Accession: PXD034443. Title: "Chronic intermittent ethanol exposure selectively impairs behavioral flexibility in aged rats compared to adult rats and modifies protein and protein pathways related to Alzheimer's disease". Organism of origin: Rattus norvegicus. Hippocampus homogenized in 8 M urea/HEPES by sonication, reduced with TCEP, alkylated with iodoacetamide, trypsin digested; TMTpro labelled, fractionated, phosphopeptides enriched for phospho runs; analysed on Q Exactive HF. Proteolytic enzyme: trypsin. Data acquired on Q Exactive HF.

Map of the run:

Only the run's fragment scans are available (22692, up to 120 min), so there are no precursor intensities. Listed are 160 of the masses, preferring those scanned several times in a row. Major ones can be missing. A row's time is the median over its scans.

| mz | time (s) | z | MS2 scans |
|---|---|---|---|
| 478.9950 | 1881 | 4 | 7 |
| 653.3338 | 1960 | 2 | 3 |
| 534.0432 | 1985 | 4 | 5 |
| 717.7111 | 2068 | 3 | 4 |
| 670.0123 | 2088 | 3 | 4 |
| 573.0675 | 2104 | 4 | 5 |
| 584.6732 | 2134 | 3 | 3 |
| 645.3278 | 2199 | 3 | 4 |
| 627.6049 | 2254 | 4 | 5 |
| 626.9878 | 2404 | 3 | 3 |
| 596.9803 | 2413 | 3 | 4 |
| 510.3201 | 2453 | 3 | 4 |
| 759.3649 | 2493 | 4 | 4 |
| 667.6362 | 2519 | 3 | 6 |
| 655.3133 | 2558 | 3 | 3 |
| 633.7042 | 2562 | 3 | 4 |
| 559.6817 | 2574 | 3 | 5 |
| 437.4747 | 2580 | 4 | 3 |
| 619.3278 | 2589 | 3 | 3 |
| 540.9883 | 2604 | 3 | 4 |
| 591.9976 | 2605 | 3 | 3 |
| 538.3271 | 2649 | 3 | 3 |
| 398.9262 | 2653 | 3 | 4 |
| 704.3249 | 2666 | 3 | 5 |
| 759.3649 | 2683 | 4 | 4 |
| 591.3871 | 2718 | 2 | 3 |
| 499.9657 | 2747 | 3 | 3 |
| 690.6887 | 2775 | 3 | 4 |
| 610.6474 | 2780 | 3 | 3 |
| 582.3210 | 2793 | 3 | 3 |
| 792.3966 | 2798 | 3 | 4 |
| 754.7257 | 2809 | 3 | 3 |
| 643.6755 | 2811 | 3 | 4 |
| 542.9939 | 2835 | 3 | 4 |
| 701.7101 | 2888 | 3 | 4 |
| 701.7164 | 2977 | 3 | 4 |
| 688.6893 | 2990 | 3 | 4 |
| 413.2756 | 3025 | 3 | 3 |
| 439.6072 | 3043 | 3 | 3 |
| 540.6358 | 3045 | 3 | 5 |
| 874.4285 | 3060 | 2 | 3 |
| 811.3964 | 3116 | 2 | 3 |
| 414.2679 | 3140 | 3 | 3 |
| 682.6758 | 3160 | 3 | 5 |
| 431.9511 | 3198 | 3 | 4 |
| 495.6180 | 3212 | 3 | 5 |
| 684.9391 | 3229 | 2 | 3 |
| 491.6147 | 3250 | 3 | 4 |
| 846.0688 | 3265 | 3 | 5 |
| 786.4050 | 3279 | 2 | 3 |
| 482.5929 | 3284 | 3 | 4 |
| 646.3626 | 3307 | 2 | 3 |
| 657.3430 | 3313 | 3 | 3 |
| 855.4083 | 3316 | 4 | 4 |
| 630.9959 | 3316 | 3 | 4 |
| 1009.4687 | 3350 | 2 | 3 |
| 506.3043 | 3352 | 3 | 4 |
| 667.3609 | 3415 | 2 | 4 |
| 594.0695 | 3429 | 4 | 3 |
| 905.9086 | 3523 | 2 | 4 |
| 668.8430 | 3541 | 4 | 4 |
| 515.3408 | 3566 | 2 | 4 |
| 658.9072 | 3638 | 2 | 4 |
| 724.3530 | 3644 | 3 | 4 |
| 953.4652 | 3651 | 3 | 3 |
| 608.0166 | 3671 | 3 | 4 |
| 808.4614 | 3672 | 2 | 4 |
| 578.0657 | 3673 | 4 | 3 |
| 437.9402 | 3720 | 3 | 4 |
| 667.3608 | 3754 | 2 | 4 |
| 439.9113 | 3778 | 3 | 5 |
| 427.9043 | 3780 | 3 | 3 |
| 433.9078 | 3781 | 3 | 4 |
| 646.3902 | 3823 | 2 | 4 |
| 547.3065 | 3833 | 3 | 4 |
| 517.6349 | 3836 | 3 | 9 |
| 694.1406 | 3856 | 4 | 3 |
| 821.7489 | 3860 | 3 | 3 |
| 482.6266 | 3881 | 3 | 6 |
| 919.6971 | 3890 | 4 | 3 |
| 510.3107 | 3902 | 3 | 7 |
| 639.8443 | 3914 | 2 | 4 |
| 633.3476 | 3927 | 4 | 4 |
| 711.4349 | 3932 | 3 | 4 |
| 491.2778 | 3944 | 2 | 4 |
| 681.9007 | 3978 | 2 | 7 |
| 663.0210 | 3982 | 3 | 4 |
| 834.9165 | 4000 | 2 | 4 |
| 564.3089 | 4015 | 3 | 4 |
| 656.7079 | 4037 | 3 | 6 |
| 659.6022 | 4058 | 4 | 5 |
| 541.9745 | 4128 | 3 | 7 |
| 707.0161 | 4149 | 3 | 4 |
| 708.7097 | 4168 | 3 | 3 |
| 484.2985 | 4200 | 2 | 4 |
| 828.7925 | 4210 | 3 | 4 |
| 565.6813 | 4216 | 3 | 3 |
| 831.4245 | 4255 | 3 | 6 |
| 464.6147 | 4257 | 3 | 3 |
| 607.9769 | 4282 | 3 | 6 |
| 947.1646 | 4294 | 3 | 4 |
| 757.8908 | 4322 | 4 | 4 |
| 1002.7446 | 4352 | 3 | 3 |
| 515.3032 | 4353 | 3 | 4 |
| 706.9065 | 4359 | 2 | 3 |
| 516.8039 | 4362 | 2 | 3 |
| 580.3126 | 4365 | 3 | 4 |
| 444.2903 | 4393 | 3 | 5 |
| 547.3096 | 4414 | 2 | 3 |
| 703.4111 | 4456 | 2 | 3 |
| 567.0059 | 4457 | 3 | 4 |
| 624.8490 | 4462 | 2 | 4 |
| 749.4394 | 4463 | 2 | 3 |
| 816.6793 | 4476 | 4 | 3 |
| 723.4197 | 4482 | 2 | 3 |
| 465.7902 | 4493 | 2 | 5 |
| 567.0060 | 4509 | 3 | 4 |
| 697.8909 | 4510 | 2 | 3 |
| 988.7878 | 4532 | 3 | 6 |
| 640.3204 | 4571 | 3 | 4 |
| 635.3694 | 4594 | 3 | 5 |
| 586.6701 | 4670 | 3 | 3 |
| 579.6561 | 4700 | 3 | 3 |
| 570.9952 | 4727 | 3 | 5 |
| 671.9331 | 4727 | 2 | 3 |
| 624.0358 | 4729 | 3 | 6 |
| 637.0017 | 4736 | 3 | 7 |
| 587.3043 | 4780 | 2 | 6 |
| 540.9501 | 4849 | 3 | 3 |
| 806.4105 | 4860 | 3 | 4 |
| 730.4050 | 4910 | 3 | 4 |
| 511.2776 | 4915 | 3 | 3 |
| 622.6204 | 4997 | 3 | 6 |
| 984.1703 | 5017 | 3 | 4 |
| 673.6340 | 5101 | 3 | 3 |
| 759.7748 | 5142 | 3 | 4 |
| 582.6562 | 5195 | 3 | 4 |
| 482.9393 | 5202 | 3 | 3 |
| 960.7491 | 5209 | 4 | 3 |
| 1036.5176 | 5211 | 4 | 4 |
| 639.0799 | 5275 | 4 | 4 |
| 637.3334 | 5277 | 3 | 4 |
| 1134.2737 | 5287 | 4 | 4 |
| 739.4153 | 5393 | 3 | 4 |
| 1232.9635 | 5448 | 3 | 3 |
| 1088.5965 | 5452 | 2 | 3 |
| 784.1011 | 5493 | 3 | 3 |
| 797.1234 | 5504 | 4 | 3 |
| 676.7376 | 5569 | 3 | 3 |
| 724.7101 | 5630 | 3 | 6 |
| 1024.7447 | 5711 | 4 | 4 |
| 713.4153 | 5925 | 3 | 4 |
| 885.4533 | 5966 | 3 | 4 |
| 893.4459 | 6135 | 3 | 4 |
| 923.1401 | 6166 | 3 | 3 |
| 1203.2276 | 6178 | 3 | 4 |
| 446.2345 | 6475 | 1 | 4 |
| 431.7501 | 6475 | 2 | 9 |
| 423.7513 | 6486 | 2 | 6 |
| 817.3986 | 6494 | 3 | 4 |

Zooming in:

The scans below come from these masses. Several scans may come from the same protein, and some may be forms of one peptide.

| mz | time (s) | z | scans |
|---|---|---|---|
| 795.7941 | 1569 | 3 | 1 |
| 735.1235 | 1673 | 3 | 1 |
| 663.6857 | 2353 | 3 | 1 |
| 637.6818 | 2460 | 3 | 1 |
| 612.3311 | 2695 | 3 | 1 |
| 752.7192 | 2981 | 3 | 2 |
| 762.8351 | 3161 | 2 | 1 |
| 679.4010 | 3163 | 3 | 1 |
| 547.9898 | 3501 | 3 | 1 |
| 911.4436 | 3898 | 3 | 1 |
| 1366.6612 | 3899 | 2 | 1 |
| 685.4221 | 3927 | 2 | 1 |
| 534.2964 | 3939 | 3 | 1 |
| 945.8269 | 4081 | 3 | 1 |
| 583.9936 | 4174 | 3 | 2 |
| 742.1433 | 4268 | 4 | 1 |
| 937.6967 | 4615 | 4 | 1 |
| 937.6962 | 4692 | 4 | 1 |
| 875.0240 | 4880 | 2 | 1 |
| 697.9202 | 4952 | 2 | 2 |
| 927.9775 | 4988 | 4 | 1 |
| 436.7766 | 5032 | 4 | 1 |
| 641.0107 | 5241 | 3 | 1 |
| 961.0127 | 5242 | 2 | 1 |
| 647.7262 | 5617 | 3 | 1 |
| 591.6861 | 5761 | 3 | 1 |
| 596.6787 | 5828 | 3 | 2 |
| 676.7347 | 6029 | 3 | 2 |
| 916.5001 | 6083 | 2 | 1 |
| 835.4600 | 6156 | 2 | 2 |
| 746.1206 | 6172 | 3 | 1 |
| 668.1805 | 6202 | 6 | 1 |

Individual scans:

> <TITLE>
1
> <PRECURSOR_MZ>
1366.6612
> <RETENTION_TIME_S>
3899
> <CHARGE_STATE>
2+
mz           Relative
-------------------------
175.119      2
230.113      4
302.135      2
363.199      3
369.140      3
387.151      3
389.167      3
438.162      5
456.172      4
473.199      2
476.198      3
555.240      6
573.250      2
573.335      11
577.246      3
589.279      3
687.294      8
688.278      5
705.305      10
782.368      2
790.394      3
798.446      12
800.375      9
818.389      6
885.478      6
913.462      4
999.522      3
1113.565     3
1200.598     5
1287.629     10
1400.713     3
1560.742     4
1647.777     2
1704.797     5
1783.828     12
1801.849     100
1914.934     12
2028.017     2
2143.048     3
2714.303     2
Candidate sequences:
* QTSSSVDIIPGSC[Carbamidomethyl]ISSNNSPQPLTSR [99%]
Protein: Metabotropic glycine receptor (Gpr158, D4A6L0)
What each peak is: y1 = 175.119, b2 = 230.113, internal-SVD = 302.135, y3 = 363.199, b4-NH3 = 387.151, internal-SSVD = 389.167, b5-H2O = 473.199, b6-NH3 = 573.250, y5 = 573.335, b7-H2O = 687.294, b7-NH3 = 688.278, b7 = 705.305, a8 = 790.394, y7 = 798.446, b8-H2O = 800.375, b8 = 818.389, y8 = 885.478, b9-H2O = 913.462, y9 = 999.522, y10 = 1113.565, y11 = 1200.598, y12 = 1287.629, y13 = 1400.713, y14 = 1560.742, y15 = 1647.777, y16 = 1704.797, y17-H2O = 1783.828, y17 = 1801.849, y18 = 1914.934, y19 = 2028.017, y20 = 2143.048

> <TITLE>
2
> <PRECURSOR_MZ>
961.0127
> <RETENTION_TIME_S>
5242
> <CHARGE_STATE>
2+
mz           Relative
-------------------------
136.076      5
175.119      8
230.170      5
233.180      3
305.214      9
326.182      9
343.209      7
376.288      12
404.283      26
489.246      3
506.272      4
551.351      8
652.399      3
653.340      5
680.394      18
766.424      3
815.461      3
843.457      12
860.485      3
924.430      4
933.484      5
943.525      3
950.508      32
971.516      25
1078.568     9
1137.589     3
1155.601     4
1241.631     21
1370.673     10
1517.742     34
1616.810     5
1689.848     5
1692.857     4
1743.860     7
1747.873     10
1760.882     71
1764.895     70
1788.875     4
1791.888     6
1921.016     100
Candidate sequences:
* [TMTpro]-VFEYQPSIFYPAR [99%]
Protein: NADH dehydrogenase [ubiquinone] 1 alpha subcomplex subunit 13 (Yjefn3, A0ABK0LD16)
What each peak is: immonium Y = 136.076, y1 = 175.119, whole tag = 305.214, y3-NH3 = 326.182, y3 = 343.209, a1 = 376.288, b1 = 404.283, y4-NH3 = 489.246, y4 = 506.272, b2 = 551.351, a3 = 652.399, y5 = 653.340, b3 = 680.394, y6 = 766.424, a4 = 815.461, b4 = 843.457, y8-NH3 = 933.484, a5 = 943.525, y8 = 950.508, b5 = 971.516, y9 = 1078.568, b7-H2O = 1137.589, b7 = 1155.601, y10 = 1241.631, y11 = 1370.673, y12 = 1517.742, prec = 1921.016

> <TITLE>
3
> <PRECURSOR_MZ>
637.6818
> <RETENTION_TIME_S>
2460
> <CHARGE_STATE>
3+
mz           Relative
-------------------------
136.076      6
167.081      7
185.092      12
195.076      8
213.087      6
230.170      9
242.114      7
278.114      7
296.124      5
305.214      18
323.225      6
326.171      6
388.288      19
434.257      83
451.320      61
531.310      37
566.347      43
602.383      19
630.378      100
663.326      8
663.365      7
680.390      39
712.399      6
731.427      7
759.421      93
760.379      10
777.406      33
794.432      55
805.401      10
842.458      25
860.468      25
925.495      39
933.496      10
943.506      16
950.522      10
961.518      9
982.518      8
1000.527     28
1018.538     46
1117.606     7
Candidate sequences:
* [TMTpro]-EPVETTGVNNDK[TMTpro] [99%]
Protein: Anamorsin (Ciapin1, Q5XID1)
What each peak is: whole tag = 305.214, internal-PVE = 326.171, b1 = 434.257, y1 = 451.320, b2 = 531.310, y2 = 566.347, a3 = 602.383, b3 = 630.378, y3-NH3 = 663.365, y3 = 680.390, a4 = 731.427, b4 = 759.421, y4-NH3 = 777.406, y4 = 794.432, b5-H2O = 842.458, b5 = 860.468, y6-NH3 = 933.496, b6-H2O = 943.506, y6 = 950.522, b6 = 961.518, b7-H2O = 1000.527, b7 = 1018.538, b8 = 1117.606

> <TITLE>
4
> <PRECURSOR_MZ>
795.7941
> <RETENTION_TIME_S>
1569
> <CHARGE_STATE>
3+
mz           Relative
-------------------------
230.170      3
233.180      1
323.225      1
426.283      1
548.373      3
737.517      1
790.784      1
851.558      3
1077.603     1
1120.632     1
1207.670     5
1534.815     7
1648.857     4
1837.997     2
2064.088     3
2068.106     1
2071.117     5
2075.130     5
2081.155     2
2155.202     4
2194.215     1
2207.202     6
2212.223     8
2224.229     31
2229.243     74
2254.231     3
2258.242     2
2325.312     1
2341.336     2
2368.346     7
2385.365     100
Candidate sequences:
* [TMTpro]-K[TMTpro]NPTESSGNTGRPK[TMTpro] [90%]
Protein: Metabotropic glycine receptor (Gpr158, D4A6L0)
What each peak is: b2++ = 426.283, y2 = 548.373, b1 = 737.517, b2 = 851.558, y8 = 1120.632, y9 = 1207.670, y12 = 1534.815, y13 = 1648.857, b12 = 1837.997, prec = 2385.365

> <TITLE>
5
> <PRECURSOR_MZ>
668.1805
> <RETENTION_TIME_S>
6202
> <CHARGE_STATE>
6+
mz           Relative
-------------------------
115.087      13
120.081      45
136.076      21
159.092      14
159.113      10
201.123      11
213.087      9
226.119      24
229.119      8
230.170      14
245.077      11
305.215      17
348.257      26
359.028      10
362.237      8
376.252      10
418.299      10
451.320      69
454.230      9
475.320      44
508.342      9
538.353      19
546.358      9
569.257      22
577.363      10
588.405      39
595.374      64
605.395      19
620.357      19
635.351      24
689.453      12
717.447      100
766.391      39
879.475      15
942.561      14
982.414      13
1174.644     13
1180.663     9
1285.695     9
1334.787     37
Candidate sequences:
* [TMTpro]-GLLEPQIDDPDSNLEEVIDEADAVSVNNLGSK[TMTpro] [90%]
Protein: Endonuclease domain containing 1 (Endod1, D3ZIP8)
What each peak is: internal-ID-CO = 201.123, internal-DP = 213.087, internal-PQ = 226.119, internal-ID = 229.119, internal-DE = 245.077, whole tag = 305.215, b1 = 362.237, y1 = 451.320, internal-PQID = 454.230, b2 = 475.320, y2 = 538.353, internal-PQIDD = 569.257, y3-H2O = 577.363, b3 = 588.405, y3 = 595.374, a4 = 689.453, b4 = 717.447, b6 = 942.561, b9 = 1285.695

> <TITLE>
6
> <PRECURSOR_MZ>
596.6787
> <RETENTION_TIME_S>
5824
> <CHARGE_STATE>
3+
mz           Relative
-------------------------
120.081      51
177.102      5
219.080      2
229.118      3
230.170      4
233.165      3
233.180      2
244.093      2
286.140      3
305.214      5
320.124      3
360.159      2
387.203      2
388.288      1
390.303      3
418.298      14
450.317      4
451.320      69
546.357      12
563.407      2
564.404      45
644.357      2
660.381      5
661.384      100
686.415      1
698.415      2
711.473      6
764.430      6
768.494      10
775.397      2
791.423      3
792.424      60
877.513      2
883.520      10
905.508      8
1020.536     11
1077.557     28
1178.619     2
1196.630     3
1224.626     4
Candidate sequences:
* [TMTpro]-LQDMLDGFIK[TMTpro] [99%]
Protein: Eukaryotic translation initiation factor 5 (Eif5, Q07205)
What each peak is: immonium F = 120.081, internal-LD = 229.118, internal-QD = 244.093, internal-LDG = 286.140, whole tag = 305.214, internal-DGF = 320.124, internal-DML = 360.159, a1 = 390.303, b1 = 418.298, y1 = 451.320, b2 = 546.357, y2 = 564.404, b3-NH3 = 644.357, b3 = 661.384, y3 = 711.473, a4 = 764.430, y4 = 768.494, b4-NH3 = 775.397, b4 = 792.424, a5 = 877.513, y5 = 883.520, b5 = 905.508, b6 = 1020.536, b7 = 1077.557, a8 = 1196.630, b8 = 1224.626

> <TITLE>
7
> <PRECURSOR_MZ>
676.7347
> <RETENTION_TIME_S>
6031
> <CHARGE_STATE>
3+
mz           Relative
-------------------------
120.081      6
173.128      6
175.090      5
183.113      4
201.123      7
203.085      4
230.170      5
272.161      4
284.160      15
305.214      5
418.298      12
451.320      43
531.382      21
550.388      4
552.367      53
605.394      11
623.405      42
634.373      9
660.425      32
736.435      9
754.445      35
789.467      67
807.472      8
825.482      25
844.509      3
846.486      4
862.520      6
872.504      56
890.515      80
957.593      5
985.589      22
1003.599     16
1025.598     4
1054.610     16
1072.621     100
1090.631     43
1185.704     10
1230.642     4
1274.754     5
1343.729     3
Candidate sequences:
* [TMTpro]-LIEETISIAMATK[TMTpro] [99%]
Protein: Golgi SNAP receptor complex member 1 (Gosr1, Q62931)
What each peak is: internal-IS-CO = 173.128, internal-AM-CO = 175.090, internal-IS-H2O = 183.113, internal-IS = 201.123, internal-AM = 203.085, internal-SIA = 272.161, whole tag = 305.214, b1 = 418.298, y1 = 451.320, b2 = 531.382, y2 = 552.367, y3-H2O = 605.394, y3 = 623.405, b3 = 660.425, y4-H2O = 736.435, y4 = 754.445, b4 = 789.467, y5-H2O = 807.472, y5 = 825.482, a5 = 862.520, b5-H2O = 872.504, b5 = 890.515, b6-H2O = 985.589, b6 = 1003.599, y7 = 1025.598, b7-H2O = 1072.621, b7 = 1090.631, b8-H2O = 1185.704, b9 = 1274.754

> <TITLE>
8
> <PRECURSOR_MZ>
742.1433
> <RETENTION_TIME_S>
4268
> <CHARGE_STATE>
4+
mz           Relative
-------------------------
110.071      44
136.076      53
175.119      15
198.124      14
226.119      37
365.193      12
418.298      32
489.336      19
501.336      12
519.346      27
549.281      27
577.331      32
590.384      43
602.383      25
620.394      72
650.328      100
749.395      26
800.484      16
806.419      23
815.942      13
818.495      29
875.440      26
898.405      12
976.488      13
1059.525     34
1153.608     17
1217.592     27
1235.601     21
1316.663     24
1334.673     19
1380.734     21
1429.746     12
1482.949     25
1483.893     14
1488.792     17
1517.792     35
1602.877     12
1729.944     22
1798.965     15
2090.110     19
Candidate sequences: unassigned

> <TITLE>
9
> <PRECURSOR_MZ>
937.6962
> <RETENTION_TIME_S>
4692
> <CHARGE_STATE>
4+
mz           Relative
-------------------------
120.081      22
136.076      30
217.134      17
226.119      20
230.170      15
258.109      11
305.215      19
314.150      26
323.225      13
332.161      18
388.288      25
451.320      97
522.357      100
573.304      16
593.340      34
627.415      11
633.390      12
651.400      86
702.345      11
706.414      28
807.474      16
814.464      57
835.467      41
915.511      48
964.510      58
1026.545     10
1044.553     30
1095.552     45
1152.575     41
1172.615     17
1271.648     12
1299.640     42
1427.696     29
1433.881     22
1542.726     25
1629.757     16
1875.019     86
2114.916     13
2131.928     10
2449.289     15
Candidate sequences:
* C[Carbamidomethyl]K[TMTpro]LEEMGFQDSDGDSQPFSLQETYEAK[TMTpro] [98%]
Protein: Septin-8 (Septin8, B0BNF1)
What each peak is: immonium F = 120.081, immonium Y = 136.076, internal-QP = 226.119, internal-QE = 258.109, whole tag = 305.215, internal-PFS-H2O = 314.150, internal-PFS = 332.161, y1 = 451.320, y2 = 522.357, internal-PFSLQ = 573.304, b2 = 593.340, y3-H2O = 633.390, y3 = 651.400, internal-PFSLQE = 702.345, a4 = 807.474, y4 = 814.464, b4 = 835.467, y5 = 915.511, b5 = 964.510, y6-H2O = 1026.545, y6 = 1044.553, b6 = 1095.552, b7 = 1152.575, y7 = 1172.615, a8 = 1271.648, b8 = 1299.640, b9 = 1427.696, b10 = 1542.726, b11 = 1629.757, b16-NH3 = 2114.916, b16 = 2131.928

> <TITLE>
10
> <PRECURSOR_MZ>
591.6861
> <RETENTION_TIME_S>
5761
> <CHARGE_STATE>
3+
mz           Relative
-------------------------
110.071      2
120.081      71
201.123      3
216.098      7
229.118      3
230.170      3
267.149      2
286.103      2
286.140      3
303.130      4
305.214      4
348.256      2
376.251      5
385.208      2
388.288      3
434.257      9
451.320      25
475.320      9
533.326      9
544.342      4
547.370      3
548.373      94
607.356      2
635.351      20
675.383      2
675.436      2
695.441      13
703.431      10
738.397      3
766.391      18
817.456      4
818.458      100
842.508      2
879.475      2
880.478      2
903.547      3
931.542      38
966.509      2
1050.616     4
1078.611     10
Candidate sequences:
* [TMTpro]-EVGLDLFFPK[TMTpro] [99%]
Protein: Protein-tyrosine kinase 2-beta (Ptk2b, P70600)
What each peak is: immonium F = 120.081, internal-LD-CO = 201.123, internal-LD = 229.118, internal-GLD = 286.140, whole tag = 305.214, internal-VGLD = 385.208, b1 = 434.257, y1 = 451.320, b2 = 533.326, y2 = 548.373, a4 = 675.436, y3 = 695.441, b4 = 703.431, b5 = 818.458, y4 = 842.508, a6 = 903.547, b6 = 931.542, a7 = 1050.616, b7 = 1078.611

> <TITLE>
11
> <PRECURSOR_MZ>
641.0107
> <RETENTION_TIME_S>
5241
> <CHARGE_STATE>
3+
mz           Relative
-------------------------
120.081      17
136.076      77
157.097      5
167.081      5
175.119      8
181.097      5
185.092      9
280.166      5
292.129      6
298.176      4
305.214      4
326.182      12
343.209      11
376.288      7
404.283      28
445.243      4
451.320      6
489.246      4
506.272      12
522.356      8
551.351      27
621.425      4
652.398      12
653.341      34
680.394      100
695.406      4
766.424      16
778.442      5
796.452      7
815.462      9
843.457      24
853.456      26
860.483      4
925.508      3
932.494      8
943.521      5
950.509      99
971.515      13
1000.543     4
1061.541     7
The same neutral mass as scan 2, in a different charge state and at about the same time. Recurring here: scan 2's b4, b5, y1, y3, y4, y5, y6 and y8.
Candidate sequences:
* [TMTpro]-VFEYQPSIFYPAR [99%]
Protein: NADH dehydrogenase [ubiquinone] 1 alpha subcomplex subunit 13 (Yjefn3, A0ABK0LD16)
What each peak is: immonium F = 120.081, immonium Y = 136.076, internal-PS-CO = 157.097, internal-PS-H2O = 167.081, y1 = 175.119, internal-PS = 185.092, internal-PSI-H2O = 280.166, internal-YQ = 292.129, internal-PSI = 298.176, whole tag = 305.214, y3-NH3 = 326.182, y3 = 343.209, a1 = 376.288, b1 = 404.283, internal-PSIF = 445.243, y4-NH3 = 489.246, y4 = 506.272, b2 = 551.351, a3 = 652.398, y5 = 653.341, b3 = 680.394, y6 = 766.424, a4 = 815.462, b4 = 843.457, y7 = 853.456, y8-H2O = 932.494, y8 = 950.509, b5 = 971.515, y9-NH3 = 1061.541
Likely also present: [TMTpro]-GVSFTFGAEVVAK[TMTpro], 3+, precursor 640.71. Ions: y1 = 451.320, y2 = 522.356, y3 = 621.425, b4 = 695.406, b5 = 796.452, b6 = 943.521, b7 = 1000.543

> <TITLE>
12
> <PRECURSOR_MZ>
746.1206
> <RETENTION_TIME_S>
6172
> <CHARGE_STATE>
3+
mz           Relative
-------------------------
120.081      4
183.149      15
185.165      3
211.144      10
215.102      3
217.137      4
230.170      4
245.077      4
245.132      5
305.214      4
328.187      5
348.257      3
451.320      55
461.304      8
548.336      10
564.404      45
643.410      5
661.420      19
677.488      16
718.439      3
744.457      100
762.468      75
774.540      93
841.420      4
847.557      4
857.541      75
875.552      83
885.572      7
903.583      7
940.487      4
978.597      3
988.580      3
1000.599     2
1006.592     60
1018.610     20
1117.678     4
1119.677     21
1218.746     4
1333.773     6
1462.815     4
Candidate sequences:
* [TMTpro]-GVSLTLMLVDEPLLK[TMTpro] [99%]
Protein: Triokinase/FMN cyclase (Tkfc, Q4KLZ6)
What each peak is: internal-PL-CO = 183.149, internal-PL = 211.144, internal-VD = 215.102, internal-LM-CO = 217.137, internal-DE = 245.077, internal-LM = 245.132, whole tag = 305.214, internal-LVD = 328.187, y1 = 451.320, b2 = 461.304, b3 = 548.336, y2 = 564.404, b4-H2O = 643.410, b4 = 661.420, y3 = 677.488, b5-H2O = 744.457, b5 = 762.468, y4 = 774.540, a6 = 847.557, b6-H2O = 857.541, b6 = 875.552, y5-H2O = 885.572, y5 = 903.583, a7 = 978.597, b7-H2O = 988.580, y6-H2O = 1000.599, b7 = 1006.592, y6 = 1018.610, y7 = 1117.678, b8 = 1119.677, b9 = 1218.746, b10 = 1333.773, b11 = 1462.815

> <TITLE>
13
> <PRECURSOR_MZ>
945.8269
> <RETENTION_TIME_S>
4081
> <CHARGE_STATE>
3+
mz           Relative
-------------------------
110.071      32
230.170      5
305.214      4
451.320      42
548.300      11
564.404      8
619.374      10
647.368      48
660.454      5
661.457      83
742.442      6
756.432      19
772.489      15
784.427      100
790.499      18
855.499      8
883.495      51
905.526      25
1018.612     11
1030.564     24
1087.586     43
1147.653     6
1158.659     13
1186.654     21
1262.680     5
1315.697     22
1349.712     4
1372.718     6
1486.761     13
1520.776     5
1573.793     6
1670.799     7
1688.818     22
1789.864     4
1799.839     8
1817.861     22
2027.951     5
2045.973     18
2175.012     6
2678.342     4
Candidate sequences:
* [TMTpro]-ENVHVFGVEGNSDELDEPIK[TMTpro] [99%]
Protein: Threonine synthase-like 2 (Thnsl2, Q5M7T9)
What each peak is: immonium H = 110.071, whole tag = 305.214, y1 = 451.320, b2 = 548.300, y2 = 564.404, a3 = 619.374, b3 = 647.368, y3 = 661.457, a4 = 756.432, y4-H2O = 772.489, b4 = 784.427, y4 = 790.499, a5 = 855.499, b5 = 883.495, y5 = 905.526, y6 = 1018.612, b6 = 1030.564, b7 = 1087.586, y7 = 1147.653, a8 = 1158.659, b8 = 1186.654, y8 = 1262.680, b9 = 1315.697, y9 = 1349.712, b10 = 1372.718, b11 = 1486.761, y11 = 1520.776, b12 = 1573.793, b13-H2O = 1670.799, b13 = 1688.818, a14 = 1789.864, b14-H2O = 1799.839, b14 = 1817.861, b16-H2O = 2027.951, b16 = 2045.973, b17 = 2175.012

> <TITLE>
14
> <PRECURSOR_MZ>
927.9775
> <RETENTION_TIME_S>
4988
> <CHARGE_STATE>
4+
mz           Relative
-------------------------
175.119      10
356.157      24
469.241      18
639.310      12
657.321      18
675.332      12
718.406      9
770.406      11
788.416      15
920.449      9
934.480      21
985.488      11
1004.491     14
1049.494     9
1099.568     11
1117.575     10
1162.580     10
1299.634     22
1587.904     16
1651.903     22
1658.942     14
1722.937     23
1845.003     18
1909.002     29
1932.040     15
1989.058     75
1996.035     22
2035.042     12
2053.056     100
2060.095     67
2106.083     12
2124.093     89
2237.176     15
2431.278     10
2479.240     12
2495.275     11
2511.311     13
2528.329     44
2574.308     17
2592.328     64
Candidate sequences:
* SGVSTATAITDIPSGNLAGSGEAGK[TMTpro]LEEVM[Oxidation]QELR [90%]
Protein: Coronin (Coro1b, G3V940)
What each peak is: y1 = 175.119, internal-PSGN = 356.157, internal-PSGNL = 469.241, b8-H2O = 657.321, b8 = 675.332, b9-H2O = 770.406, b9 = 788.416, y7 = 920.449, b11 = 1004.491, y8 = 1049.494, b12-H2O = 1099.568, b12 = 1117.575, y9 = 1162.580, y11-CH4SO = 1587.904, y11 = 1651.903, y12-CH4SO = 1658.942, y12 = 1722.937, y14-CH4SO = 1845.003, y14 = 1909.002, y15-CH4SO = 1932.040, y16-CH4SO = 1989.058, y15 = 1996.035, y16-H2O = 2035.042, y16 = 2053.056, y17-CH4SO = 2060.095, y17-H2O = 2106.083, y17 = 2124.093, y18 = 2237.176, y21-CH4SO = 2431.278, y21 = 2495.275, y22-CH4SO = 2528.329, y22-H2O = 2574.308, y22 = 2592.328

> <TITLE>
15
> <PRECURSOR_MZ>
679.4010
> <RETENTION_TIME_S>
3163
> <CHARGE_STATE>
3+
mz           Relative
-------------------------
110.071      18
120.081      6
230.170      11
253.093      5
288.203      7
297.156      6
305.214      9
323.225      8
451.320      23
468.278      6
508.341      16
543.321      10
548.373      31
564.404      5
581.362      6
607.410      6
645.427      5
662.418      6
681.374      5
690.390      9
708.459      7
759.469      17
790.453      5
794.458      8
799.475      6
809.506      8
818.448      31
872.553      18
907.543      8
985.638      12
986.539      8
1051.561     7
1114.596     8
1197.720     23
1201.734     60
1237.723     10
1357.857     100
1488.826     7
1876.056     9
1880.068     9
Candidate sequences:
* [TMTpro]-INLNLIHDHNPK[TMTpro] [99%]
Protein: Elongator complex protein 1 (Elp1, Q8VHU4)
What each peak is: immonium H = 110.071, whole tag = 305.214, y1 = 451.320, y2 = 548.373, b3 = 645.427, y3 = 662.418, b4 = 759.469, y4 = 799.475, b5 = 872.553, b6 = 985.638, y6 = 1051.561, b8 = 1237.723, b10 = 1488.826

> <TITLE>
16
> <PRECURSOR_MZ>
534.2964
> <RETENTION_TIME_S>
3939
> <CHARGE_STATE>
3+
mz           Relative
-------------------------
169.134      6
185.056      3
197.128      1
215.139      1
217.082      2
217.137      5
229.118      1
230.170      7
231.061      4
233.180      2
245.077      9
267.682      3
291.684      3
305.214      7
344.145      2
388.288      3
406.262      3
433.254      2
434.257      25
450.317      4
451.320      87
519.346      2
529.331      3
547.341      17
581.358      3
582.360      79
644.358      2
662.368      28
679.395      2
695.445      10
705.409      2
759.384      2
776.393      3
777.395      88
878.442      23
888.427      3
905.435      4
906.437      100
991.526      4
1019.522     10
Candidate sequences:
* [TMTpro]-ELDDELMK[TMTpro] [99%]
Protein: Ketimine reductase mu-crystallin (Crym, Q9QYU4)
What each peak is: internal-DE-CO = 217.082, internal-LD = 229.118, internal-DD = 231.061, internal-DE = 245.077, y2++ = 291.684, whole tag = 305.214, internal-LDD = 344.145, a1 = 406.262, b1 = 434.257, y1 = 451.320, a2 = 519.346, b2-H2O = 529.331, b2 = 547.341, y2 = 582.360, b3-H2O = 644.358, b3 = 662.368, y3 = 695.445, b4-H2O = 759.384, b4 = 777.395, a5 = 878.442, b5-H2O = 888.427, b5 = 906.437, a6 = 991.526, b6 = 1019.522

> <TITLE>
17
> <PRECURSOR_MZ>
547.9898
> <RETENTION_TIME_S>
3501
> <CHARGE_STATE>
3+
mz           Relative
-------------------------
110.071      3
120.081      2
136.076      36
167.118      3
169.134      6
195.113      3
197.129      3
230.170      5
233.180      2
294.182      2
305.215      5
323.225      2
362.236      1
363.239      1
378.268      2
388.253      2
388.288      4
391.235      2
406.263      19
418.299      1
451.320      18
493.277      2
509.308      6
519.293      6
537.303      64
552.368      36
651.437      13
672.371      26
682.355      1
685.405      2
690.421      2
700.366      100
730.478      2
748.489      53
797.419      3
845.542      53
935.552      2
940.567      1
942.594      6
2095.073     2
Candidate sequences:
* [TMTpro]-TMYPPPVTK[TMTpro] [99%]
Protein: Elongator complex protein 1 (Elp1, Q8VHU4)
What each peak is: immonium Y = 136.076, internal-PP-CO = 167.118, internal-PV-CO = 169.134, internal-PP = 195.113, internal-PV = 197.129, internal-PPV = 294.182, whole tag = 305.215, a1 = 378.268, internal-PPPV = 391.235, b1 = 406.263, y1 = 451.320, a2 = 509.308, b2-H2O = 519.293, b2 = 537.303, y2 = 552.368, y3 = 651.437, a3 = 672.371, b3-H2O = 682.355, b3 = 700.366, y4-H2O = 730.478, y4 = 748.489, b4 = 797.419, y5 = 845.542, y6 = 942.594

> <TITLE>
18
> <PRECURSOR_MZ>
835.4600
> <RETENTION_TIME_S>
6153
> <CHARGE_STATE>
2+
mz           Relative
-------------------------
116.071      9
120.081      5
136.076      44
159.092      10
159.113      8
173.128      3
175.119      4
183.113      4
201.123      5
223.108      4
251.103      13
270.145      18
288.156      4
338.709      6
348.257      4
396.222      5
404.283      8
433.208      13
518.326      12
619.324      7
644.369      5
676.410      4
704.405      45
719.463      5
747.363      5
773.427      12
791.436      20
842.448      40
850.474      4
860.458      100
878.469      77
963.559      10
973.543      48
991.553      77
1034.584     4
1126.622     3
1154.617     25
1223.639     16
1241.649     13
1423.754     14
Candidate sequences:
* [TMTpro]-VGGWSSIYSVTIP [99%]
Protein: Septin-8 (Septin8, B0BNF1)
What each peak is: y1 = 116.071, immonium Y = 136.076, immonium W = 159.092, internal-SI-CO = 173.128, internal-SI-H2O = 183.113, internal-SI = 201.123, internal-YS-CO = 223.108, internal-YS = 251.103, internal-SSI-H2O = 270.145, internal-SSI = 288.156, b1 = 404.283, b3 = 518.326, a4 = 676.410, b4 = 704.405, b5-H2O = 773.427, b5 = 791.436, a6 = 850.474, b6-H2O = 860.458, b6 = 878.469, a7 = 963.559, b7-H2O = 973.543, b7 = 991.553, a8 = 1126.622, b8 = 1154.617, b9-H2O = 1223.639, b9 = 1241.649, b11-H2O = 1423.754

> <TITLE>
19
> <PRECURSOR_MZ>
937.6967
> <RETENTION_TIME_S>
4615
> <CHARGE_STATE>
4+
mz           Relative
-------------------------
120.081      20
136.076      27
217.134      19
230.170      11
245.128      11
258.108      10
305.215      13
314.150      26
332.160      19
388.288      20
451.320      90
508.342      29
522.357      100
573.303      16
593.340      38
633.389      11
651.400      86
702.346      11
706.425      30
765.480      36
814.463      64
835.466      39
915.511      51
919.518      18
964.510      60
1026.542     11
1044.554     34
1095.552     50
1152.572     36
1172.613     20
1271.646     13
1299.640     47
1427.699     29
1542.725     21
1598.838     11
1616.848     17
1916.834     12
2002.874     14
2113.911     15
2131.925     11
The same precursor as scan 9. Shared peaks include that scan's b16, y1, y2, y3, y4, y5, y6 and y7.
Candidate sequences:
* C[Carbamidomethyl]K[TMTpro]LEEMGFQDSDGDSQPFSLQETYEAK[TMTpro] [95%]
Protein: Septin-8 (Septin8, B0BNF1)
What each peak is: immonium F = 120.081, immonium Y = 136.076, internal-PF-CO = 217.134, internal-PF = 245.128, internal-QE = 258.108, whole tag = 305.215, internal-PFS-H2O = 314.150, internal-PFS = 332.160, y1 = 451.320, y2 = 522.357, internal-PFSLQ = 573.303, b2 = 593.340, y3-H2O = 633.389, y3 = 651.400, internal-PFSLQE = 702.346, b3 = 706.425, y4 = 814.463, b4 = 835.466, y5 = 915.511, b5 = 964.510, y6-H2O = 1026.542, y6 = 1044.554, b6 = 1095.552, b7 = 1152.572, y7 = 1172.613, a8 = 1271.646, b8 = 1299.640, b9 = 1427.699, b10 = 1542.725, y11-H2O = 1598.838, y11 = 1616.848, b14 = 1916.834, b16-H2O = 2113.911, b16 = 2131.925

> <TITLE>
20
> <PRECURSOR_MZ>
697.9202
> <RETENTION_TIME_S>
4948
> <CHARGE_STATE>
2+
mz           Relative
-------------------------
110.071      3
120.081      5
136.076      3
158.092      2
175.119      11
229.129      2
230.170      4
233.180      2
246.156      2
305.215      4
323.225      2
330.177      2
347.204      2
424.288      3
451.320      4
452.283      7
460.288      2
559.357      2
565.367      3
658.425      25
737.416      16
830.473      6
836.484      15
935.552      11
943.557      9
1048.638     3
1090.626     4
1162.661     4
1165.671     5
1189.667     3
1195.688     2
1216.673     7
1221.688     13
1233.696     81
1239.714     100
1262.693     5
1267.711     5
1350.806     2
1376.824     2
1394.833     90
Candidate sequences:
* [TMTpro]-FLGDVVLTAR [99%]
Protein: Carbonyl reductase [NADPH] 1 (Cbr1, P47727)
What each peak is: immonium F = 120.081, y1-NH3 = 158.092, y1 = 175.119, y2-NH3 = 229.129, y2 = 246.156, whole tag = 305.215, y3-NH3 = 330.177, y3 = 347.204, a1 = 424.288, b1 = 452.283, y4 = 460.288, y5 = 559.357, b2 = 565.367, y6 = 658.425, b4 = 737.416, y8 = 830.473, b5 = 836.484, b6 = 935.552, y9 = 943.557, b7 = 1048.638, prec = 1394.833

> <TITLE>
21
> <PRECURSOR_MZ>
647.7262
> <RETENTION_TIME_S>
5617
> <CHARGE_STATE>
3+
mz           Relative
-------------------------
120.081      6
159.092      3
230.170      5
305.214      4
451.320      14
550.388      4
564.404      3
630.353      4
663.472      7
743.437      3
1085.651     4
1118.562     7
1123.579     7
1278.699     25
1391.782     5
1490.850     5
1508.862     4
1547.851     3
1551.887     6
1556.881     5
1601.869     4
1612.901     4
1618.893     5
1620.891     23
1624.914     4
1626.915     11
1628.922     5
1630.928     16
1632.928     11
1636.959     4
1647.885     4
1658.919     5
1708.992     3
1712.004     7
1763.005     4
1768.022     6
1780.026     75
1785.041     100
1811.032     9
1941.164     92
Candidate sequences:
* [TMTpro]-GGPNIITLADIVK[TMTpro] + a sodium ion in place of a proton (+21.982 Da) (site open) [40%]
* something unlisted [60%]
Protein: Casein kinase II subunit alpha (Csnk2a1, P19139), if the peptide is right
What each peak is: whole tag = 305.214, y1 = 451.320, y2 = 550.388, b4 = 630.353, y3 = 663.472, b5 = 743.437, y7 = 1085.651, b10 = 1278.699, b11 = 1391.782, b12 = 1490.850, prec = 1941.164

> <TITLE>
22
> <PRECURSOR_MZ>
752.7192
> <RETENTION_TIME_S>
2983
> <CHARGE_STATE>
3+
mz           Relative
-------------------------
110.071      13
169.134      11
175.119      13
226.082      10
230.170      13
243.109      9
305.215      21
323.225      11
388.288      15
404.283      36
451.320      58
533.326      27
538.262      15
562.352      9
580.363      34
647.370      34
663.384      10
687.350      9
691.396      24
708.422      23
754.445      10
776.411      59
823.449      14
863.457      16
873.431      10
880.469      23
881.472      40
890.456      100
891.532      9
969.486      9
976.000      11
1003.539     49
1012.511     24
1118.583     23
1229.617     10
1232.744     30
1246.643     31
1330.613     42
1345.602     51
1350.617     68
Candidate sequences:
* [TMTpro]-VENENLNQMGDQEK[TMTpro] [99%]
Protein: Metabotropic glycine receptor (Gpr158, D4A6L0)
What each peak is: internal-NQ = 243.109, whole tag = 305.215, b1 = 404.283, y1 = 451.320, b2 = 533.326, y2-H2O = 562.352, y2 = 580.363, b3 = 647.370, y3-NH3 = 691.396, y3 = 708.422, b4 = 776.411, y4 = 823.449, b5-NH3 = 873.431, y5 = 880.469, b5 = 890.456, b6 = 1003.539

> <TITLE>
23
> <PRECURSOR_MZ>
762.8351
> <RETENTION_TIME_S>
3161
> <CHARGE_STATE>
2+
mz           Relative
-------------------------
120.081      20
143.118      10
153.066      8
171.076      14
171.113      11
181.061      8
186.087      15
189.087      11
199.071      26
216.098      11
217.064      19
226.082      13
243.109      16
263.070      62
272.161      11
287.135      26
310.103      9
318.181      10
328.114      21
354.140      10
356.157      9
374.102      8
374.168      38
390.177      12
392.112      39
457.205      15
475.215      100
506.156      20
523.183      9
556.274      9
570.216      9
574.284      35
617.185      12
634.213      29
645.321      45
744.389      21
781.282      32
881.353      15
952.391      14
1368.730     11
Candidate sequences: no reliable match

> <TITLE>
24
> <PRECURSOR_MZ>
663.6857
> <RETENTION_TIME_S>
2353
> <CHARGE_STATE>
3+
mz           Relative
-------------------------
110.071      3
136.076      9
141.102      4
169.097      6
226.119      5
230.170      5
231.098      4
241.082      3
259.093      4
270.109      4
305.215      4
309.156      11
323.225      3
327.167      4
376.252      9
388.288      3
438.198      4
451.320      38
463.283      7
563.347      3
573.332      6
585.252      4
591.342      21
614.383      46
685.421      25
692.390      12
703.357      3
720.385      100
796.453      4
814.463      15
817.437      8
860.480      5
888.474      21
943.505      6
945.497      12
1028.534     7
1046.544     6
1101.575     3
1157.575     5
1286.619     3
Candidate sequences:
* [TMTpro]-ASQEPAGTEEAYK[TMTpro] [99%]
Protein: Cytoplasmic tRNA 2-thiolation protein 2 (Ctu2, Q3B7U4)
What each peak is: immonium Y = 136.076, internal-PA-CO = 141.102, internal-PA = 169.097, internal-PAG = 226.119, internal-TE = 231.098, internal-EE-H2O = 241.082, internal-EE = 259.093, whole tag = 305.215, internal-PAGT = 327.167, b1 = 376.252, y1 = 451.320, b2 = 463.283, a3 = 563.347, b3-H2O = 573.332, internal-PAGTEE = 585.252, b3 = 591.342, y2 = 614.383, y3 = 685.421, a4 = 692.390, b4-NH3 = 703.357, b4 = 720.385, y4-H2O = 796.453, y4 = 814.463, b5 = 817.437, a6 = 860.480, b6 = 888.474, y5 = 943.505, b7 = 945.497, b8-H2O = 1028.534, b8 = 1046.544, y7 = 1101.575, b9-H2O = 1157.575, b10-H2O = 1286.619

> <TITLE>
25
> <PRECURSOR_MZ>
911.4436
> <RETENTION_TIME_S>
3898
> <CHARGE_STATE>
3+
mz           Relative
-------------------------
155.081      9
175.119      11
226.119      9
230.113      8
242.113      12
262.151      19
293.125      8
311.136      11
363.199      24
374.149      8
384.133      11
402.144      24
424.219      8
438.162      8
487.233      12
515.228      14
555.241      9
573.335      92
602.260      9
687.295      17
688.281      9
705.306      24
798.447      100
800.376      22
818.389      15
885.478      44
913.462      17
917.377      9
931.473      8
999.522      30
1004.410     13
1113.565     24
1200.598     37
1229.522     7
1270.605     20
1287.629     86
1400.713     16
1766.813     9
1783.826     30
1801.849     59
Same neutral mass as scan 1, at another charge and at about the same time. Shared peaks include scan 1's y7, y8, y9, y10, y11, y12, y13 and y17.
Candidate sequences:
* QTSSSVDIIPGSC[Carbamidomethyl]ISSNNSPQPLTSR [99%]
Protein: Metabotropic glycine receptor (Gpr158, D4A6L0)
What each peak is: internal-PG = 155.081, y1 = 175.119, internal-PQ = 226.119, b2 = 230.113, internal-PGS = 242.113, y2 = 262.151, y3 = 363.199, internal-PGSC[Carbamidomethyl] = 402.144, internal-PGSC[Carbamidomethyl]I = 515.228, y5 = 573.335, internal-PGSC[Carbamidomethyl]IS = 602.260, b7-H2O = 687.295, b7-NH3 = 688.281, b7 = 705.306, y7 = 798.447, b8-H2O = 800.376, b8 = 818.389, y8 = 885.478, b9-H2O = 913.462, b9 = 931.473, y9 = 999.522, y10 = 1113.565, y11 = 1200.598, y12-NH3 = 1270.605, y12 = 1287.629, y13 = 1400.713, y17-H2O = 1783.826, y17 = 1801.849

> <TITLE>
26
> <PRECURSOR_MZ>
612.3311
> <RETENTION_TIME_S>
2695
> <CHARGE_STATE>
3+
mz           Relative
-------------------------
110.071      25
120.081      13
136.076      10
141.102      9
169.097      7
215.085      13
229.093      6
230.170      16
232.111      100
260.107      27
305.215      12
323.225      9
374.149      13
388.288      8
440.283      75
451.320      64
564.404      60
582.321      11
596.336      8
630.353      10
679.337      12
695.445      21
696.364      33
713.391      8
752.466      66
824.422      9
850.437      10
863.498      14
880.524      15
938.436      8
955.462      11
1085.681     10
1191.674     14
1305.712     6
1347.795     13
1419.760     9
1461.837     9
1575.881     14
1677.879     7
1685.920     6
Candidate sequences:
* [TMTpro]-C[Carbamidomethyl]VNNYQGMLK[TMTpro] [99%]
Protein: TIP41-like protein (Tiprl, A2VCX1)
What each peak is: immonium Y = 136.076, whole tag = 305.215, y1 = 451.320, y2 = 564.404, y3 = 695.445, y4 = 752.466, y5-NH3 = 863.498, y5 = 880.524, b5-NH3 = 938.436, b5 = 955.462

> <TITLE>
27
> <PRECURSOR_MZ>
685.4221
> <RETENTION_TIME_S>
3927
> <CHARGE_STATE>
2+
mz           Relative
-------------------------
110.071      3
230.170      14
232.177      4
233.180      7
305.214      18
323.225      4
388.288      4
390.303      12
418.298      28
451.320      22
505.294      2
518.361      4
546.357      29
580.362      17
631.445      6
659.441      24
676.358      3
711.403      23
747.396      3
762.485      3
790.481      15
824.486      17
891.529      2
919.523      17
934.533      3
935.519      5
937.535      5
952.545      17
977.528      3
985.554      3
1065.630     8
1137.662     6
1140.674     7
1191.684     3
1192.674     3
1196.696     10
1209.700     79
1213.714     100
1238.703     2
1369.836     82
Candidate sequences:
* [TMTpro]-AGLLMEK[TMTpro] [85%]
* something unlisted [15%]
Protein: Mucin 5B, oligomeric mucus/gel-forming (Muc5b, D3ZAU0)
What each peak is: whole tag = 305.214, y1 = 451.320, a3 = 518.361, b3 = 546.357, y2 = 580.362, a4 = 631.445, b4 = 659.441, y3 = 711.403, a5 = 762.485, b5 = 790.481, y4 = 824.486, a6 = 891.529, b6 = 919.523, prec = 1369.836

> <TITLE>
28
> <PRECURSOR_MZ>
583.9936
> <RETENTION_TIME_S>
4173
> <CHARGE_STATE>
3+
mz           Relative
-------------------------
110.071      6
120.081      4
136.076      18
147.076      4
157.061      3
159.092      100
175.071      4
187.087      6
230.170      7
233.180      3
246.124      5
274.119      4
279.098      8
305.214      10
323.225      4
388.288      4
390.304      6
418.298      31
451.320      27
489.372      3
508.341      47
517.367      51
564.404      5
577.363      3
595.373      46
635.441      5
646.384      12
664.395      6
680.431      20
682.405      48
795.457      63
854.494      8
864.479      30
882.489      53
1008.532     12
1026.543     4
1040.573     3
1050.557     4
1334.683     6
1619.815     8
Candidate sequences:
* [TMTpro]-LVYDSWSSGK[TMTpro] [99%]
Protein: Ketimine reductase mu-crystallin (Crym, Q9QYU4)
What each peak is: immonium Y = 136.076, internal-SS-CO = 147.076, internal-SS-H2O = 157.061, immonium W = 159.092, internal-SS = 175.071, internal-SW-CO = 246.124, internal-SW = 274.119, internal-YD = 279.098, whole tag = 305.214, a1 = 390.304, b1 = 418.298, y1 = 451.320, a2 = 489.372, y2 = 508.341, b2 = 517.367, y3-H2O = 577.363, y3 = 595.373, y4-H2O = 664.395, b3 = 680.431, y4 = 682.405, b4 = 795.457, a5 = 854.494, b5-H2O = 864.479, b5 = 882.489, b6-H2O = 1050.557

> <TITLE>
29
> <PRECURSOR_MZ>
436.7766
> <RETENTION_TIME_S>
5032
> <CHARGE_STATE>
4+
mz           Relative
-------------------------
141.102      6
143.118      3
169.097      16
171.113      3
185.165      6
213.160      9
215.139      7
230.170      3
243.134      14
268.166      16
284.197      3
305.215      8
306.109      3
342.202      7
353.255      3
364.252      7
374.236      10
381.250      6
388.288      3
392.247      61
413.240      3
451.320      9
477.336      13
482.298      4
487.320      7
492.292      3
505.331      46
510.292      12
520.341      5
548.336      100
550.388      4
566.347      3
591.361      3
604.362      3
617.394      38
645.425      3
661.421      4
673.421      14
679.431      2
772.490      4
Candidate sequences:
* [TMTpro]-SIPAVLEIPS[Dehydrated]K[TMTpro] [90%]
Protein: V-type proton ATPase subunit F (Atp6v1f, P50408)
What each peak is: internal-PA-CO = 141.102, internal-AV-CO = 143.118, internal-PA = 169.097, internal-AV = 171.113, internal-VL-CO = 185.165, internal-VL = 213.160, internal-LE-CO = 215.139, internal-LE = 243.134, internal-PAV = 268.166, internal-AVL = 284.197, whole tag = 305.215, internal-VLE = 342.202, a1 = 364.252, internal-IPAV = 381.250, b1 = 392.247, internal-AVLE = 413.240, y1 = 451.320, a2 = 477.336, b2-H2O = 487.320, b2 = 505.331, internal-PAVLE = 510.292, y2 = 520.341, y3 = 617.394, a4 = 645.425, b4 = 673.421, b5 = 772.490

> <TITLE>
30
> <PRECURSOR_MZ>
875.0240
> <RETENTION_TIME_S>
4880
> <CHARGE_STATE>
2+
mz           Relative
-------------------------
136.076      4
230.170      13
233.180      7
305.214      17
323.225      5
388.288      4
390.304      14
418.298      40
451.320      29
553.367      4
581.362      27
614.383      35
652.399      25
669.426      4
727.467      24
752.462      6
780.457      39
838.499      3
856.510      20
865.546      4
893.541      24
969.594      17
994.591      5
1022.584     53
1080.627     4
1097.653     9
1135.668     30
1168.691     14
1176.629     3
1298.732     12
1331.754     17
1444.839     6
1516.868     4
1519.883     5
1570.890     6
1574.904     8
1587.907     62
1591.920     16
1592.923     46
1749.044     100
Candidate sequences:
* [TMTpro]-LYAQLEIYK[TMTpro] [99%]
Protein: Metabotropic glycine receptor (Gpr158, D4A6L0)
What each peak is: immonium Y = 136.076, whole tag = 305.214, a1 = 390.304, b1 = 418.298, y1 = 451.320, a2 = 553.367, b2 = 581.362, y2 = 614.383, b3 = 652.399, y3 = 727.467, a4 = 752.462, b4 = 780.457, y4-H2O = 838.499, y4 = 856.510, a5 = 865.546, b5 = 893.541, y5 = 969.594, a6 = 994.591, b6 = 1022.584, y6-NH3 = 1080.627, y6 = 1097.653, b7 = 1135.668, y7 = 1168.691, b8 = 1298.732, y8 = 1331.754, prec = 1749.044

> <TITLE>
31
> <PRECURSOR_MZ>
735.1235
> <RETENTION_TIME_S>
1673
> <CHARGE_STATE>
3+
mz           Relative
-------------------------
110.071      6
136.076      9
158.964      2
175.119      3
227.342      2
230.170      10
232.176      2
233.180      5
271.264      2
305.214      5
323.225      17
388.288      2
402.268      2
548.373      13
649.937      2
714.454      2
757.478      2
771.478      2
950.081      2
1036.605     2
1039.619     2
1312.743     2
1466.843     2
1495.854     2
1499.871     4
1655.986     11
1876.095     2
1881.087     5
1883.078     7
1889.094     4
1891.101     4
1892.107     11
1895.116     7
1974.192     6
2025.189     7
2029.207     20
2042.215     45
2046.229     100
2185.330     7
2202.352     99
Candidate sequences:
* [TMTpro]-K[TMTpro]K[TMTpro]EENNPK[TMTpro] [90%]
Protein: Nuclear speckle splicing regulatory protein 1 (Nsrp1, Q4FZU3)
What each peak is: whole tag = 305.214, y2 = 548.373, b3++ = 649.937, b4++ = 714.454, b5++ = 771.478, y7 = 1466.843, b6 = 1655.986

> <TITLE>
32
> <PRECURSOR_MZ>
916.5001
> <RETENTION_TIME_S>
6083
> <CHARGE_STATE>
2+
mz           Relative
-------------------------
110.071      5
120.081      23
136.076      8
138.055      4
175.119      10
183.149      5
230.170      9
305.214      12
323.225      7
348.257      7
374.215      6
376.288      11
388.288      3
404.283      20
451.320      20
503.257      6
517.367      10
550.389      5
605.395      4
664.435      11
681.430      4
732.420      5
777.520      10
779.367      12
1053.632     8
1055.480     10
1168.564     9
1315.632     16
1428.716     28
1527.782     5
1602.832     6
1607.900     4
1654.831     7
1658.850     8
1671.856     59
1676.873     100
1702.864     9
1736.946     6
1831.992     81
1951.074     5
Candidate sequences:
* [TMTpro]-VLFLFEFEEQAR [99%]
Protein: Elongator complex protein 1 (Elp1, Q8VHU4)
What each peak is: immonium F = 120.081, y1 = 175.119, whole tag = 305.214, y3 = 374.215, a1 = 376.288, b1 = 404.283, y4 = 503.257, b2 = 517.367, b3 = 664.435, b4 = 777.520, y6 = 779.367, b6 = 1053.632, y8 = 1055.480, y9 = 1168.564, y10 = 1315.632, y11 = 1428.716, prec = 1831.992

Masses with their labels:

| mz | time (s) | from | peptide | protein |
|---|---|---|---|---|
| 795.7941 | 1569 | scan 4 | [TMTpro]-K[TMTpro]NPTESSGNTGRPK[TMTpro] | Gpr158 |
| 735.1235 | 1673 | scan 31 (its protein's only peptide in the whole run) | [TMTpro]-K[TMTpro]K[TMTpro]EENNPK[TMTpro] | Nsrp1 (rests on one peptide) |
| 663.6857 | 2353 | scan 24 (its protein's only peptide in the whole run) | [TMTpro]-ASQEPAGTEEAYK[TMTpro] | Ctu2 (rests on one peptide) |
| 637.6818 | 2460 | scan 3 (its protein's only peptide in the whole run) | [TMTpro]-EPVETTGVNNDK[TMTpro] | Ciapin1 (rests on one peptide) |
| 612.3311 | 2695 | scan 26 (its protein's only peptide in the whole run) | [TMTpro]-C[Carbamidomethyl]VNNYQGMLK[TMTpro] | Tiprl (rests on one peptide) |
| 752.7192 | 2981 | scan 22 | [TMTpro]-VENENLNQMGDQEK[TMTpro] | Gpr158 |
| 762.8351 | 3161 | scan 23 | not assigned | - |
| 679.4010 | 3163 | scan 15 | [TMTpro]-INLNLIHDHNPK[TMTpro] | Elp1 |
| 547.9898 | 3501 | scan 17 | [TMTpro]-TMYPPPVTK[TMTpro] | Elp1 |
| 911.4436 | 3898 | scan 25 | QTSSSVDIIPGSC[Carbamidomethyl]ISSNNSPQPLTSR | Gpr158 |
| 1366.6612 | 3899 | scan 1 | QTSSSVDIIPGSC[Carbamidomethyl]ISSNNSPQPLTSR | Gpr158 |
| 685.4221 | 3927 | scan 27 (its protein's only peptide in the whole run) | [TMTpro]-AGLLMEK[TMTpro] | Muc5b (rests on one peptide) |
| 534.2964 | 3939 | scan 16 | [TMTpro]-ELDDELMK[TMTpro] | Crym |
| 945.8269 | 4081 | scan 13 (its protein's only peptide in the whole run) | [TMTpro]-ENVHVFGVEGNSDELDEPIK[TMTpro] | Thnsl2 (rests on one peptide) |
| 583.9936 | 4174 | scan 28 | [TMTpro]-LVYDSWSSGK[TMTpro] | Crym |
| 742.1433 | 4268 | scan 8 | not assigned | - |
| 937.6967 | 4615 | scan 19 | C[Carbamidomethyl]K[TMTpro]LEEMGFQDSDGDSQPFSLQETYEAK[TMTpro] | Septin8 |
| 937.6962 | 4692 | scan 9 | C[Carbamidomethyl]K[TMTpro]LEEMGFQDSDGDSQPFSLQETYEAK[TMTpro] | Septin8 |
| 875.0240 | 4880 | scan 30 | [TMTpro]-LYAQLEIYK[TMTpro] | Gpr158 |
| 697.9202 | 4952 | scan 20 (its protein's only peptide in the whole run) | [TMTpro]-FLGDVVLTAR | Cbr1 (rests on one peptide) |
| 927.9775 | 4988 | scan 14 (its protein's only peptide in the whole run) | SGVSTATAITDIPSGNLAGSGEAGK[TMTpro]LEEVM[Oxidation]QELR | Coro1b (rests on one peptide) |
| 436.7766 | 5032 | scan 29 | [TMTpro]-SIPAVLEIPS[Dehydrated]K[TMTpro] | Atp6v1f |
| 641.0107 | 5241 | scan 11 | [TMTpro]-VFEYQPSIFYPAR | Yjefn3 |
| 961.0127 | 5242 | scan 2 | [TMTpro]-VFEYQPSIFYPAR | Yjefn3 |
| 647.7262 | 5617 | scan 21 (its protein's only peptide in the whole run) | [TMTpro]-GGPNIITLADIVK[TMTpro] plus a sodium ion in place of a proton (+21.982 Da), site not determined (only a guess) | Csnk2a1, if the peptide is right (rests on one peptide) |
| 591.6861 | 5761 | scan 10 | [TMTpro]-EVGLDLFFPK[TMTpro] | Ptk2b |
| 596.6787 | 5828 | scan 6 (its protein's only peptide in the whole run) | [TMTpro]-LQDMLDGFIK[TMTpro] | Eif5 (rests on one peptide) |
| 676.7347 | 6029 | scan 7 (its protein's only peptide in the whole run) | [TMTpro]-LIEETISIAMATK[TMTpro] | Gosr1 (rests on one peptide) |
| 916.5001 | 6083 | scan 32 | [TMTpro]-VLFLFEFEEQAR | Elp1 |
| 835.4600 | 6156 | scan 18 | [TMTpro]-VGGWSSIYSVTIP | Septin8 |
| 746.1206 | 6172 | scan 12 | [TMTpro]-GVSLTLMLVDEPLLK[TMTpro] | Tkfc |
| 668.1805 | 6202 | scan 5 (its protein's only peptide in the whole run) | [TMTpro]-GLLEPQIDDPDSNLEEVIDEADAVSVNNLGSK[TMTpro] | Endod1 (rests on one peptide) |

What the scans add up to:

- Scans 1, 4, 22, 25 and 30: 4 peptides of Metabotropic glycine receptor (Gpr158, D4A6L0). These scans cover residues 721-729, 790-803 and 1125-1164 of its 1202 residues.
- Scans 9, 18 and 19: 2 peptides of Septin-8 (Septin8, B0BNF1). These scans cover residues 303-329 and 430-442 of its 442 residues.
- Scans 15, 17 and 32: 3 peptides of Elongator complex protein 1 (Elp1, Q8VHU4). These scans cover residues 749-760, 794-802 and 1241-1252 of its 1331 residues.
- Scans 16 and 28: 2 peptides of Ketimine reductase mu-crystallin (Crym, Q9QYU4). These scans cover residues 234-241 and 304-313 of its 313 residues.